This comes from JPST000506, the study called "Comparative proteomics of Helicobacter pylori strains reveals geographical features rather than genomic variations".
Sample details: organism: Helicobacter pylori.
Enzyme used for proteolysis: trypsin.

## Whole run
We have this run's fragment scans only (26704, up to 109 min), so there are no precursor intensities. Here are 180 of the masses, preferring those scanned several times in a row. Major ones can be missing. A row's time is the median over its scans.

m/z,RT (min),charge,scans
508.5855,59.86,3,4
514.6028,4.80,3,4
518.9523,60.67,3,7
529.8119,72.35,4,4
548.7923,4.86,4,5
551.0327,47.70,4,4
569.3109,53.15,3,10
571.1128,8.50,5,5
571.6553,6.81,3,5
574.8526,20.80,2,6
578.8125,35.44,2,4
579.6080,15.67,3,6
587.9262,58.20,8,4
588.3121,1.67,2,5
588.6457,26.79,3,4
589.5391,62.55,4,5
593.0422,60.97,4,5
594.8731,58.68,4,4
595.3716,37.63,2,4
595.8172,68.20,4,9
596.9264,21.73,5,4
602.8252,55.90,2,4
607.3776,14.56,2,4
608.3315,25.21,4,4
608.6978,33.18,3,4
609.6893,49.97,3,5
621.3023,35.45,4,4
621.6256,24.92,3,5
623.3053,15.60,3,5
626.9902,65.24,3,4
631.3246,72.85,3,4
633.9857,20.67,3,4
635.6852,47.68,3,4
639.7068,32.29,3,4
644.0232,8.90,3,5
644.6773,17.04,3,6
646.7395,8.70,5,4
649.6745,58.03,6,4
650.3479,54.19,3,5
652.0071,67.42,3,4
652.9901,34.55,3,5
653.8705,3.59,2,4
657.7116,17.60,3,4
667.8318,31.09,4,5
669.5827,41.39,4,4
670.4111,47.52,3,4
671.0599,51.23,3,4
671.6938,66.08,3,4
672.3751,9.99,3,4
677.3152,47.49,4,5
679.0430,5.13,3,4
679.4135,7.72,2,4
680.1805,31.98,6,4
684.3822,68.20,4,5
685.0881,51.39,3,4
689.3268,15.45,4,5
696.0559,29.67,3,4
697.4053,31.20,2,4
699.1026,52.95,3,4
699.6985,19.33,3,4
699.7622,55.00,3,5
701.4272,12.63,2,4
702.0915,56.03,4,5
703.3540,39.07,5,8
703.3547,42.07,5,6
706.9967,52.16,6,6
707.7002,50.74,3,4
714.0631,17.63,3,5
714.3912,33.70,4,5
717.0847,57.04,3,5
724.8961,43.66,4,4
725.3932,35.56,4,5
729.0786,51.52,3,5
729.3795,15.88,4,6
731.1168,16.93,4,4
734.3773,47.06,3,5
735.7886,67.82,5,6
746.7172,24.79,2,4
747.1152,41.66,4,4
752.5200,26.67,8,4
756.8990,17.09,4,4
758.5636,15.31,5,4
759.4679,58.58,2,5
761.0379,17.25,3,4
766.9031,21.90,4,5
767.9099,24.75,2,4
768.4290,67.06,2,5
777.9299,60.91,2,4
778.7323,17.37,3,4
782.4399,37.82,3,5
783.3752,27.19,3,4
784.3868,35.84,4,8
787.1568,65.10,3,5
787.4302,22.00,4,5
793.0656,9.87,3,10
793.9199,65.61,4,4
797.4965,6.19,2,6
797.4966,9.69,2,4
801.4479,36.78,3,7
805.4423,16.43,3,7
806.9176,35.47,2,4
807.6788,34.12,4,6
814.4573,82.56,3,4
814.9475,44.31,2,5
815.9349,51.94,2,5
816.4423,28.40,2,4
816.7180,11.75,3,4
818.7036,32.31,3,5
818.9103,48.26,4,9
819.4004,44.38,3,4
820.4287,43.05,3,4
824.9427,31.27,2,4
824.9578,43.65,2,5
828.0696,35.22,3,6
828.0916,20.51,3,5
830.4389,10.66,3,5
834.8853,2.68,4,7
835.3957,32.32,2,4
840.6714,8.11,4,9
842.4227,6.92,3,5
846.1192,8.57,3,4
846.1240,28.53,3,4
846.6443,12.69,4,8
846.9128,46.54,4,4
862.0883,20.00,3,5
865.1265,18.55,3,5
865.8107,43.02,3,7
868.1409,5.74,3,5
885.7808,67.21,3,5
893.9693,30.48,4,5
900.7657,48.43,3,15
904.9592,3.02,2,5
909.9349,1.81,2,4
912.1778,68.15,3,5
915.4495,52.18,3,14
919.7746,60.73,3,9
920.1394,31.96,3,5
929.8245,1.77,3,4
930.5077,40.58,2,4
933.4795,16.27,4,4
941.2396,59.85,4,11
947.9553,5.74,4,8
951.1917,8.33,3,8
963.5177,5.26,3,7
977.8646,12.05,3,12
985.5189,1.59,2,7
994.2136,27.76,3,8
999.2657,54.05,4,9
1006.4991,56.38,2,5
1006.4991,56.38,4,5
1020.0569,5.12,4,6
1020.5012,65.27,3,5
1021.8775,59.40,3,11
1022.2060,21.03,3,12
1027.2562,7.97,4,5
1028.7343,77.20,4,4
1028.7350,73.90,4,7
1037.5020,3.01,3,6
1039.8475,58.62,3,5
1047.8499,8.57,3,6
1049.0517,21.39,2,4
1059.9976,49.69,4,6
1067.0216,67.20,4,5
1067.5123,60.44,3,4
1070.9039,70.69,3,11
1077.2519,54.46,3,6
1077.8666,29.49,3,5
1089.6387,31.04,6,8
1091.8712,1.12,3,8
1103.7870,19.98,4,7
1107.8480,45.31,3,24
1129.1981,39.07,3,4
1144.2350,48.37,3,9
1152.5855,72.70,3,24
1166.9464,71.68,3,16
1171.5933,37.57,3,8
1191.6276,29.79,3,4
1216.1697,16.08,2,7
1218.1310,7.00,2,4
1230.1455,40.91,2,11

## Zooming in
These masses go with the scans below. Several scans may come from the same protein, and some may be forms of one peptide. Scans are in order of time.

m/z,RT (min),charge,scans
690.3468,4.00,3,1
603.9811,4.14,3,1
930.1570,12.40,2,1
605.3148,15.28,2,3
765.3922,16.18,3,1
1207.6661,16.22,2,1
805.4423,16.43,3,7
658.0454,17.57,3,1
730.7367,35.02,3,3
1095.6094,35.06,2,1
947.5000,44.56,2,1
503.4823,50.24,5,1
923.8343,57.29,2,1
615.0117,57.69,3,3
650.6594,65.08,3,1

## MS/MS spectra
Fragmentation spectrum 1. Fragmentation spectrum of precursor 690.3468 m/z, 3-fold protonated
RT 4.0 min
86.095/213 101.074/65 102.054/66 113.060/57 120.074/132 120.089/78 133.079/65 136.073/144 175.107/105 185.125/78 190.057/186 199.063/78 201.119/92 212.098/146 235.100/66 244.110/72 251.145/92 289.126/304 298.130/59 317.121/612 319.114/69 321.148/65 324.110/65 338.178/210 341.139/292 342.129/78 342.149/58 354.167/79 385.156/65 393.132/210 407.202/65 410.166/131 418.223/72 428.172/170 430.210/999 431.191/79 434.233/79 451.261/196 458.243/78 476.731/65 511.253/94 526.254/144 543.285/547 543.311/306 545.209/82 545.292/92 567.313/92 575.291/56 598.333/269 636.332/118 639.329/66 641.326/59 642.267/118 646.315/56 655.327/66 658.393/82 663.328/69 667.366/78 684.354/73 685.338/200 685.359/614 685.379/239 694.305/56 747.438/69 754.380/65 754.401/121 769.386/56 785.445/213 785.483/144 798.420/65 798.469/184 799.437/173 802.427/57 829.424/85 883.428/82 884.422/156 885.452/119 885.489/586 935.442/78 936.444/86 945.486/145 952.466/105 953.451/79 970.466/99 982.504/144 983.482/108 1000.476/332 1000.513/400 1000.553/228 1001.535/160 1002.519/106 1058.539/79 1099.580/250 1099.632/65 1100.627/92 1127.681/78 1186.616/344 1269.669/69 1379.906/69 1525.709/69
Candidate: [Carbamidomethyl]-C[Carbamidomethyl]VLLPNESVDSLSFLYR
Reliability: fair
Other contenders: n/a
Protein: NADH-quinone oxidoreductase (DD751_06400, A0A439BFQ4), if the peptide is right
Peak assignments: 86.10 immonium L/I, 102.05 immonium E, 136.07 immonium Y, 338.18 y2, 430.21 b3, 434.23 y3-17, 451.26 y3, 511.25 SFLY internal, 598.33 y4, 642.27 PNESVD internal, 667.37 y5-18, 684.35 p-18(3+), 685.36 y5, 754.40 b6, 883.43 b7, 885.49 y7, 952.47 b8-18, 953.45 b8-17, 970.47 b8, 982.50 y8-18, 983.48 y8-17, 1000.51 y8, 1099.58 y9, 1186.62 y10

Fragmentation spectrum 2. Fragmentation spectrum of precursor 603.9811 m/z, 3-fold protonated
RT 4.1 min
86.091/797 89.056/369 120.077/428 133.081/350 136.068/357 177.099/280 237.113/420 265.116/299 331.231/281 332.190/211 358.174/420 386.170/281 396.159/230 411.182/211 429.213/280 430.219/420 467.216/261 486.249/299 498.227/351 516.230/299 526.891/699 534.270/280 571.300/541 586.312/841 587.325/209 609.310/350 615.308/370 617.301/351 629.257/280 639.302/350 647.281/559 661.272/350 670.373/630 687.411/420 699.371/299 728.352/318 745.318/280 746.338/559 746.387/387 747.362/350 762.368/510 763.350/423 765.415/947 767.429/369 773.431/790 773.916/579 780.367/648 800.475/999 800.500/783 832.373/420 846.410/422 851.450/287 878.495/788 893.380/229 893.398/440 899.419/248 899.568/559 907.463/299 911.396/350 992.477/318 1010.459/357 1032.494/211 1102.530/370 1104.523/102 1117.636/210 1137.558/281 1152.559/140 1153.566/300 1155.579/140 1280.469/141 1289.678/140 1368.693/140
Candidate: YTPPYASMVLQDLALK
Reliability: good
Other contenders: n/a
Protein: Ferrochelatase (hemH, A0A4Y4SKQ3)
Peak assignments: 265.12 b2, 331.23 y3, 586.31 y11-17(2+), 670.37 y6-17, 687.41 y6, 773.43 y14(2+), 780.37 b7, 800.50 y7, 893.38 b8-18, 899.57 y8, 911.40 b8, 992.48 b9-18, 1010.46 b9, 1117.64 y10

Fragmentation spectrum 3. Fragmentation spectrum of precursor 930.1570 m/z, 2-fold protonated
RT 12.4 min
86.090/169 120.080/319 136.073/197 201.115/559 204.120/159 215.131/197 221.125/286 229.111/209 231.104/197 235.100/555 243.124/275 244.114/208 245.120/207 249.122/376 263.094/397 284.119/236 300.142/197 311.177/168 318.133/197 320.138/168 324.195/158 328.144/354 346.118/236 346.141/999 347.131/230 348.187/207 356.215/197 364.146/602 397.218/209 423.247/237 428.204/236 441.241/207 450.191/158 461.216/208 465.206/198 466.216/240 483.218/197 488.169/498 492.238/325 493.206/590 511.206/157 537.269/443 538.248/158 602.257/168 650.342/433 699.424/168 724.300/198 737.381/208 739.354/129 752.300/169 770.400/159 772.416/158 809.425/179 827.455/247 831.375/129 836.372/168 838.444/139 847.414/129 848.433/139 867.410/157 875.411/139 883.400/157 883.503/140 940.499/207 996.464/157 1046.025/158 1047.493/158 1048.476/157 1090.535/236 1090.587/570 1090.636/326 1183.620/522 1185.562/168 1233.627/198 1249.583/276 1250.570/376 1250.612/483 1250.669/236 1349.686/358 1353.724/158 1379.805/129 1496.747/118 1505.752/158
Candidate: unidentified

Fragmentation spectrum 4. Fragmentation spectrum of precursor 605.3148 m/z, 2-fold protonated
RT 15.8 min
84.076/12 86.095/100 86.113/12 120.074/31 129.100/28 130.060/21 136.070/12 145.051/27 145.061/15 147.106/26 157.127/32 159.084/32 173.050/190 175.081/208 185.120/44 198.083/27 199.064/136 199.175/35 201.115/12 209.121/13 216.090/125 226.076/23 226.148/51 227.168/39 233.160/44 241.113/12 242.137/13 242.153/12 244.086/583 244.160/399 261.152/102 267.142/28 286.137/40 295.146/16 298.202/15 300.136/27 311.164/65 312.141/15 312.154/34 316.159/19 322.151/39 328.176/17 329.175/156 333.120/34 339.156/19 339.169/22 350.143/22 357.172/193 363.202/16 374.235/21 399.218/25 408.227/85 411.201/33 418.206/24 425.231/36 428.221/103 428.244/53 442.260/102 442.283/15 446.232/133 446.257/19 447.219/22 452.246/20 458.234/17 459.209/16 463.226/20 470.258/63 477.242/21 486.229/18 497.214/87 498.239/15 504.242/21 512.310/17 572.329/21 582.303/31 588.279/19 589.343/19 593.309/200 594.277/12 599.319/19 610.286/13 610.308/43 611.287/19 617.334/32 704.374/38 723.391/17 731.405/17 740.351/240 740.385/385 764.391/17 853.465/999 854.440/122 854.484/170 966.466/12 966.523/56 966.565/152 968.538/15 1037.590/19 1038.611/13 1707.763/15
Candidate: unassigned

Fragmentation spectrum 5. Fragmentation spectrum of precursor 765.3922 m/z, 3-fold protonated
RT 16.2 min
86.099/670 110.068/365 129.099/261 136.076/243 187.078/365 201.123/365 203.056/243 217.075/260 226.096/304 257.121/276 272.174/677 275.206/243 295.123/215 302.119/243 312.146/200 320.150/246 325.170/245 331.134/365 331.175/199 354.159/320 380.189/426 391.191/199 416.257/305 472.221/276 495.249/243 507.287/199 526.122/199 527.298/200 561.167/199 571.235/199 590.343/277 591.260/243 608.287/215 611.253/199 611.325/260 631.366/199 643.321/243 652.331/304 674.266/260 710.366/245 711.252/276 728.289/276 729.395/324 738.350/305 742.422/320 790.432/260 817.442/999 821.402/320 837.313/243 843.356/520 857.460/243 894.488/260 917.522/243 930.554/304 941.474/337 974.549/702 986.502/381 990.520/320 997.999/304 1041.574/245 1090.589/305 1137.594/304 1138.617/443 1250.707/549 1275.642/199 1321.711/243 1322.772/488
Candidate: LWDSDNEIALYGVLDSLDKK
Reliability: good
Other contenders: n/a
Protein: Site-specific DNA-methyltransferase (adenine-specific) (dam1, A0A238GWW0)
Peak assignments: 86.10 immonium L/I, 136.08 immonium Y, 272.17 a2, 275.21 y2, 590.34 y5, 917.52 y8, 974.55 y9, 998.00 y18(2+), 1137.59 y10, 1250.71 y11, 1321.71 y12

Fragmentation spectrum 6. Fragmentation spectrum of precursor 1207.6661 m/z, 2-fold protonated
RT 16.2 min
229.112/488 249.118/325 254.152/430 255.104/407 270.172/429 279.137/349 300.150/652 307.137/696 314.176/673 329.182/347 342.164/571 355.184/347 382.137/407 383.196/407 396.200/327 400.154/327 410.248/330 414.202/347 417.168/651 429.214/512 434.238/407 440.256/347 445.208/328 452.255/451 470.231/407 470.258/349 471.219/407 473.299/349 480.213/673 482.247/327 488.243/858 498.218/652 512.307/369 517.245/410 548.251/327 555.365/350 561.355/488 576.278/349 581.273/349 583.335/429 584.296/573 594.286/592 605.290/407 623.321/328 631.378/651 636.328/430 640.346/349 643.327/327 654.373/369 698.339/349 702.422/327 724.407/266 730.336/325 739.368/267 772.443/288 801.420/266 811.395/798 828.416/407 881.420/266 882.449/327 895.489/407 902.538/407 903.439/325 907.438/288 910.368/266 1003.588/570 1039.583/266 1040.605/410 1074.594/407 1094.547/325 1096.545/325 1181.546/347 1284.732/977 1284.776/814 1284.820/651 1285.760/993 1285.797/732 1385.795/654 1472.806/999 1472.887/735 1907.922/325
Candidate: SSGQGVIEALSTPLATSLAASNLVK
Reliability: good
Other contenders: n/a
Protein: Cag pathogenicity island translocation protein CagW (cagW, A0A7K1P0L2)
Peak assignments: 400.15 b5-17, 417.17 b5, 473.30 y4, 498.22 b6-18, 631.38 y6, 702.42 y7, 811.40 b9-18, 902.54 y9, 1003.59 y10, 1074.59 y11, 1284.73 y13, 1385.80 y14, 1472.81 y15

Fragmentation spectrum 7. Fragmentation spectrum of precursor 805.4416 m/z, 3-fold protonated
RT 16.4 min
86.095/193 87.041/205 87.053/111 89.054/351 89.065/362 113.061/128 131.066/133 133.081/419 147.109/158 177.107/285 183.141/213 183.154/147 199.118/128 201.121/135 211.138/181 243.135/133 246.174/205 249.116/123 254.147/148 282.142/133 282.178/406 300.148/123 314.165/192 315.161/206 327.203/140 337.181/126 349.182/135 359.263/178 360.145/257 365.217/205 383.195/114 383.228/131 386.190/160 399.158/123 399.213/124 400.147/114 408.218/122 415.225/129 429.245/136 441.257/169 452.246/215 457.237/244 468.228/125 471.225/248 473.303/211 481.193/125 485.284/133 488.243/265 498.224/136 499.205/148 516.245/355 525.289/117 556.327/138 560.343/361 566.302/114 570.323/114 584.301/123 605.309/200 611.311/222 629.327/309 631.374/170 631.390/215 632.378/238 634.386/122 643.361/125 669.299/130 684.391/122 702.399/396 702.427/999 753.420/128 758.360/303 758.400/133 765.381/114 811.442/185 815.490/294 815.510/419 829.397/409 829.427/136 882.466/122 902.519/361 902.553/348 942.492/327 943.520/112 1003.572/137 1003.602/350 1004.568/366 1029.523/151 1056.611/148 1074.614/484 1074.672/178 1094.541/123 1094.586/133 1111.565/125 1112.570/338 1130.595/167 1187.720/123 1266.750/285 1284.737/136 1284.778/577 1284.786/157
The same neutral mass as scan 6, in a different charge state and at about the same time. Recurring here: scan 6's y4, y6, y7, y9, y10, y11 and y13.
Candidate: SSGQGVIEALSTPLATSLAASNLVK
Reliability: firm
Other contenders: n/a
Protein: Cag pathogenicity island translocation protein CagW (cagW, A0A7K1P0L2)
Peak assignments: 86.10 immonium L/I, 282.18 PLA internal, 327.20 NLV internal, 359.26 y3, 360.15 b4, 383.23 TPLA internal, 399.16 b5-18, 400.15 b5-17, 473.30 y4, 488.24 a6, 498.22 b6-18, 499.21 b6-17, 516.25 b6, 560.34 y5, 611.31 b7-18, 629.33 b7, 631.37 y6, 684.39 y7-18, 702.43 y7, 758.36 b8, 815.49 y8, 829.40 b9, 902.52 y9, 942.49 b10, 1003.57 y10, 1029.52 b11, 1056.61 y11-18, 1074.61 y11, 1112.57 b12-18, 1187.72 y12, 1266.75 y13-18, 1284.74 y13

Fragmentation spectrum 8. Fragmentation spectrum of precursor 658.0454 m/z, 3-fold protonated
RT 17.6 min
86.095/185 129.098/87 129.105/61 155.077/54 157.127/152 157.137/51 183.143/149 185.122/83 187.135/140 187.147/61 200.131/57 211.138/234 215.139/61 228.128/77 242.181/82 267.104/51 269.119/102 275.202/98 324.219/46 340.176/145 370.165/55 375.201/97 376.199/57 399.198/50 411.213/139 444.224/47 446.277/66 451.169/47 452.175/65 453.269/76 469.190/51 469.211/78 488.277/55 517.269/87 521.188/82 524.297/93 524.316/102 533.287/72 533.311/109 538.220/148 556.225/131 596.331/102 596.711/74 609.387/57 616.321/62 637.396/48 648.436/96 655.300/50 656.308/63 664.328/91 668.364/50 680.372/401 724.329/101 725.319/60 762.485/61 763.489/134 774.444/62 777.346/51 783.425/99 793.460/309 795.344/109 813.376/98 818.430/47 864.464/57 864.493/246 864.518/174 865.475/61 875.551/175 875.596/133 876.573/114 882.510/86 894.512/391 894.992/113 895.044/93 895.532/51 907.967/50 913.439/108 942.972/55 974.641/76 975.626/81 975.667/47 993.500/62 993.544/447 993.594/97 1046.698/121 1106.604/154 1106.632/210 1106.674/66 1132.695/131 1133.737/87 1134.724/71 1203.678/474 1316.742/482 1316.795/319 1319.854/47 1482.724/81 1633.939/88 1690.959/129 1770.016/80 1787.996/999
Candidate: AIPGN[Deamidated]EASVSAVLNFLIKK
Reliability: speculative
Other contenders: AIPGNEASVSAVLNFLIKK as its M+1 isotope [speculative]
Protein: Ribonuclease J (rnj, P56185), if the peptide is right
Peak assignments, taking the likeliest candidate: 86.10 immonium L/I, 648.44 y5, 724.33 b8-17, 762.49 y6, 894.51 y17(2+), 974.64 y8, 1132.70 y10, 1633.94 y15, 1690.96 y16, 1788.00 y17

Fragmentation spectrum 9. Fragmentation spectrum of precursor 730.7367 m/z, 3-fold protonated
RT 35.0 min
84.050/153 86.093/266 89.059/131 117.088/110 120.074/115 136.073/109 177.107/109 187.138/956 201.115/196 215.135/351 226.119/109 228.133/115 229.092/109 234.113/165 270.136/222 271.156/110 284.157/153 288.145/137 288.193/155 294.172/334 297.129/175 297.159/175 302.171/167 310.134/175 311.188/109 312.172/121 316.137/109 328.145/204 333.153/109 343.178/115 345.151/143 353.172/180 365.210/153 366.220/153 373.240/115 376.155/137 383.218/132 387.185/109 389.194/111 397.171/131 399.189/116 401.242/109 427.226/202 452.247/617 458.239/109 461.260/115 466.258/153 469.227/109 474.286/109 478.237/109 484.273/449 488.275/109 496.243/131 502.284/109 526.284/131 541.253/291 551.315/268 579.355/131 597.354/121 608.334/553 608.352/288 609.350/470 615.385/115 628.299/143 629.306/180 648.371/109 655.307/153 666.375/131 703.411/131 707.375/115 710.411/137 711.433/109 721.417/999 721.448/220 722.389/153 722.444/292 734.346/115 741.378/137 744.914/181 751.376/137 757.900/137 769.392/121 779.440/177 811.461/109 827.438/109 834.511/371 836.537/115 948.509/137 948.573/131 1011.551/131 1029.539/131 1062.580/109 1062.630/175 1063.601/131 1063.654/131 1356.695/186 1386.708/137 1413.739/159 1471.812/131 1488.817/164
Candidate: TLSSLLSPTEVNNLLGVSAFK
Reliability: firm
Other contenders: n/a
Protein: Toxin (AM496_06470, A0ABD4B4R7)
Peak assignments: 86.09 immonium L/I, 215.14 b2, 284.16 b3-18, 302.17 b3, 328.15 PTE internal, 365.21 y3, 389.19 b4, 452.25 y4, 466.26 y9-17(2+), 474.29 a5, 484.27 b5-18, 502.28 b5, 551.32 y5, 597.35 b6-18, 608.33 y6, 703.41 y7-18, 721.42 y7, 744.91 y14(2+), 834.51 y8, 1011.55 b10-18, 1029.54 b10, 1062.58 y10, 1356.70 b13, 1488.82 y14

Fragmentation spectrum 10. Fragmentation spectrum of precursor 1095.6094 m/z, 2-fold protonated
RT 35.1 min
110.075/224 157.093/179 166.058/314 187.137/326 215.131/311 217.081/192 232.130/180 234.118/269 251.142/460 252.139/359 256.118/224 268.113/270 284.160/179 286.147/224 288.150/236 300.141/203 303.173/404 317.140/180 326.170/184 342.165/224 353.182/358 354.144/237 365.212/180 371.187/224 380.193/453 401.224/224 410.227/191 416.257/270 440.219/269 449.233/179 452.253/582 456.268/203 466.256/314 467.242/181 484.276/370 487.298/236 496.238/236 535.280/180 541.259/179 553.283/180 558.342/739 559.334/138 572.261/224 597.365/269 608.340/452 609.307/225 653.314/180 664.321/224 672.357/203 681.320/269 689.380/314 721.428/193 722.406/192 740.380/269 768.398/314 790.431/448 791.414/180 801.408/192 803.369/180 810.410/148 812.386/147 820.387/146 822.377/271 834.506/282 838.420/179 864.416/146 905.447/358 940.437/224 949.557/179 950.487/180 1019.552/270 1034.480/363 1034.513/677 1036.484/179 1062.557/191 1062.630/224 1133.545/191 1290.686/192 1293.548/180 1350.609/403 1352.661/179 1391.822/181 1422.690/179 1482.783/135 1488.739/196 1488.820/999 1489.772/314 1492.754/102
Same neutral mass as scan 9, in a different charge state and at about the same time. Shared peaks include that scan's y3, y4, y6, y7, y8 and y14.
Candidate: TLSSLLSPTEVNNLLGVSAFK
Reliability: good
Other contenders: n/a
Protein: Toxin (AM496_06470, A0ABD4B4R7)
Peak assignments: 284.16 b3-18, 365.21 y3, 371.19 b4-18, 452.25 y4, 484.28 b5-18, 597.37 b6-18, 608.34 y6, 721.43 y7, 834.51 y8, 1290.69 y12, 1488.82 y14

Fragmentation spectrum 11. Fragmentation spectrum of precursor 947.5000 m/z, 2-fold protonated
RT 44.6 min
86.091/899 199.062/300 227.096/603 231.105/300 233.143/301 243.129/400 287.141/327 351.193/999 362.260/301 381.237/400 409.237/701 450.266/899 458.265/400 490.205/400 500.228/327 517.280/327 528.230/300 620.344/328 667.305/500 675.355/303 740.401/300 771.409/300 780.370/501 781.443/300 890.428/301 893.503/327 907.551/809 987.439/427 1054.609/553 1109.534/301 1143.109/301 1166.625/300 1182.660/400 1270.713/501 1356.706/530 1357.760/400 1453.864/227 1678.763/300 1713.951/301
Candidate: [Gln->pyro-Glu]-QALLESSQFSSLGLVGFK
Reliability: good
Other contenders: n/a
Protein: Ribonuclease J (rnj, P56185)
Peak assignments: 409.24 b4, 450.27 y4, 1054.61 y10, 1182.66 y11, 1356.71 y13

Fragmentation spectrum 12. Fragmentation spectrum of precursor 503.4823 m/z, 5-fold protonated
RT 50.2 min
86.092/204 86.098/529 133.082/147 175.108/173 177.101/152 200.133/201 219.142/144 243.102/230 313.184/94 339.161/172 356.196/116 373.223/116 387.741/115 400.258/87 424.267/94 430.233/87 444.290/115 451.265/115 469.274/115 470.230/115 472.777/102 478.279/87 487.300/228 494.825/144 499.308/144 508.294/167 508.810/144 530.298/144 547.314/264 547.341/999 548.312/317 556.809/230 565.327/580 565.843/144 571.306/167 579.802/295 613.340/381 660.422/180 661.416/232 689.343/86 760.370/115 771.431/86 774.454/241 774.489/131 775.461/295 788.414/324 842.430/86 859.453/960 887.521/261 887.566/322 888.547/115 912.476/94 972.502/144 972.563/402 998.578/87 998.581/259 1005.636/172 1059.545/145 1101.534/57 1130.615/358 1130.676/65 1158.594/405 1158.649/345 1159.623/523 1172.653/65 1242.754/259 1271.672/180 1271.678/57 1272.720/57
Candidate: VFYHLQAIEGLLNQLNIPFKR
Reliability: good
Other contenders: n/a
Protein: Purine-nucleoside phosphorylase (HGK51_01895, A0ABD7CBY2)
Peak assignments: 86.10 immonium L/I, 356.20 LNQ internal, 373.22 PFK internal, 387.74 y6(2+), 430.23 b7(2+), 530.30 y4-17, 547.34 y4, 556.81 y9-17(2+), 565.33 y9(2+), 579.80 b10(2+), 660.42 y5, 771.43 y13(2+), 774.45 y6, 788.41 b6, 842.43 b7-17, 859.45 b7, 998.58 y8-17, 1158.59 b10, 1242.75 y10, 1271.68 b11

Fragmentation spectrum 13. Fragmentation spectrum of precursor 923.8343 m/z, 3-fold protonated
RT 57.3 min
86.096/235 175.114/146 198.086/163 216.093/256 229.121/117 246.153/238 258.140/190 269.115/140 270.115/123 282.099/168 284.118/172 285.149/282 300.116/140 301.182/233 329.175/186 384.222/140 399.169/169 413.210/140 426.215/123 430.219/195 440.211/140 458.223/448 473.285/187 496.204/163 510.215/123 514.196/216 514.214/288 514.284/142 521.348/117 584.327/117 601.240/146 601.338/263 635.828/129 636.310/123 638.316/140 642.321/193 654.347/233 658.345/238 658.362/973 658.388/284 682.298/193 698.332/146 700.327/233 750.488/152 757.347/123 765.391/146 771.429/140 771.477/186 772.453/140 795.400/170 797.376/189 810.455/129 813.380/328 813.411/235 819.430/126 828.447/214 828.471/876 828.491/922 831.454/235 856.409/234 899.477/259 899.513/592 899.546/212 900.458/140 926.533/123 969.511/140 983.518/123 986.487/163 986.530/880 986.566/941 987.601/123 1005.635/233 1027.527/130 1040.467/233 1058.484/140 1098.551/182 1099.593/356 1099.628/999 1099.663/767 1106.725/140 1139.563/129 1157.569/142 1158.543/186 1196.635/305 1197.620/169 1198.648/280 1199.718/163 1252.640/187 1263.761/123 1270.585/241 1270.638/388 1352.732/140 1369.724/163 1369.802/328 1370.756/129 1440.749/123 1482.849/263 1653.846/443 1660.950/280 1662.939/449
Candidate: not identified

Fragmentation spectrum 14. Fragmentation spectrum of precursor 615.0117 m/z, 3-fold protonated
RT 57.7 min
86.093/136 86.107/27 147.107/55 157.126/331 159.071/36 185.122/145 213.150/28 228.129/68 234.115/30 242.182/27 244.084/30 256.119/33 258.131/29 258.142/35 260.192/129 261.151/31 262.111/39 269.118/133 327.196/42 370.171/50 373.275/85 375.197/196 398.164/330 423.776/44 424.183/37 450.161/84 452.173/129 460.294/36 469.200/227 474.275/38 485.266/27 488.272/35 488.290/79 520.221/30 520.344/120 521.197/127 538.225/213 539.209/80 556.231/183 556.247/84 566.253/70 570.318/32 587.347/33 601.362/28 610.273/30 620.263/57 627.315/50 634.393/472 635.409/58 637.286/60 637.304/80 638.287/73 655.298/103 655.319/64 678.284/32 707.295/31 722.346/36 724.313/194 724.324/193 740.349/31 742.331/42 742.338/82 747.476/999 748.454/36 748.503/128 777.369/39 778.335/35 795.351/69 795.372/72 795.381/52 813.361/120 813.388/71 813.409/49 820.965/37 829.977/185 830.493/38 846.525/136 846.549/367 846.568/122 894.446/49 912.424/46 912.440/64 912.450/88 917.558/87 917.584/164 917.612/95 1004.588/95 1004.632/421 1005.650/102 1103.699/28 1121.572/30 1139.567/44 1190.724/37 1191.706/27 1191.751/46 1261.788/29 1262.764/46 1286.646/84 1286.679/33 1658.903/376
Candidate: AIPGNEASVSAVLNFLIK
Reliability: firm
Other contenders: n/a
Protein: Ribonuclease J (rnj, P56185)
Peak assignments: 373.28 y3, 423.78 y7(2+), 488.29 LNFL internal, 520.34 y4, 587.35 y11-17(2+), 634.39 y5, 722.35 b8-18, 740.35 b8, 747.48 y6, 820.97 y16-18(2+), 846.55 y7, 917.58 y8, 1004.63 y9, 1103.70 y10, 1190.72 y11, 1658.90 y16

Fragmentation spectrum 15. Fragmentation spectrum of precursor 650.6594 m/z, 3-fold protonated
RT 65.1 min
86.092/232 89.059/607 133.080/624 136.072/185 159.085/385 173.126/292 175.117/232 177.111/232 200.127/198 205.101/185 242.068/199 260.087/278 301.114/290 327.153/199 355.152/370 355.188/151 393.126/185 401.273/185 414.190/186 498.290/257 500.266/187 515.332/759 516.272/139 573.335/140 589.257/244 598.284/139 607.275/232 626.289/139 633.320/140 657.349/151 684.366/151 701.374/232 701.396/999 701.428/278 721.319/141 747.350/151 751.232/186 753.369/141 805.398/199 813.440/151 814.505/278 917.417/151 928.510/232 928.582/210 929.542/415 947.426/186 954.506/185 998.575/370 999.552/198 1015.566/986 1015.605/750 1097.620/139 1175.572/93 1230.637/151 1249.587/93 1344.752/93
Candidate: N[Deamidated]GSIAYNDVSNLWNIIR
Reliability: good
Other contenders: n/a
Protein: a variant or close relative of Toxin (AM496_06470, A0ABD4B4R7)
Peak assignments: 175.12 y1, 260.09 b3, 515.33 y4, 589.26 b6-18, 607.28 b6, 701.40 y5, 721.32 b7, 814.51 y6, 917.42 b9-18, 1015.57 y8, 1097.62 y9-17, 1249.59 b12

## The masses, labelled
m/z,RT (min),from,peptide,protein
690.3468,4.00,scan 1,[Carbamidomethyl]-C[Carbamidomethyl]VLLPNESVDSLSFLYR (uncertain),"NADH-quinone oxidoreductase (A0A439BFQ4), if the peptide is right"
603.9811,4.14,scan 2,YTPPYASMVLQDLALK,hemH
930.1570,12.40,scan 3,no label,-
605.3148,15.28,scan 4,no label,-
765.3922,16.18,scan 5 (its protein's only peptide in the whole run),LWDSDNEIALYGVLDSLDKK,dam1 (rests on one peptide)
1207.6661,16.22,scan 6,SSGQGVIEALSTPLATSLAASNLVK,cagW
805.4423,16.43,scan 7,SSGQGVIEALSTPLATSLAASNLVK,cagW
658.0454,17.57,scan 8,AIPGN[Deamidated]EASVSAVLNFLIKK (only a guess),"rnj, if the peptide is right"
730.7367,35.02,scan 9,TLSSLLSPTEVNNLLGVSAFK,Toxin (A0ABD4B4R7)
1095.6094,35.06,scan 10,TLSSLLSPTEVNNLLGVSAFK,Toxin (A0ABD4B4R7)
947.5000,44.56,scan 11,[Gln->pyro-Glu]-QALLESSQFSSLGLVGFK,rnj
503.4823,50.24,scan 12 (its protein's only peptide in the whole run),VFYHLQAIEGLLNQLNIPFKR,Purine-nucleoside phosphorylase (A0ABD7CBY2) (rests on one peptide)
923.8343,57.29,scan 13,no label,-
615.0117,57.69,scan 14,AIPGNEASVSAVLNFLIK,rnj
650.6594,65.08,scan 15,N[Deamidated]GSIAYNDVSNLWNIIR,a variant or close relative of Toxin (A0ABD4B4R7)

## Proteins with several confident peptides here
- Scans 9, 10 and 15: 2 peptides of Toxin (AM496_06470, A0ABD4B4R7) or of its close relatives.
- Scans 11 and 14: 2 peptides of Ribonuclease J (rnj, P56185). These scans cover residues 467-484 and 612-629 of its 689 residues. Scan 8 may belong here too.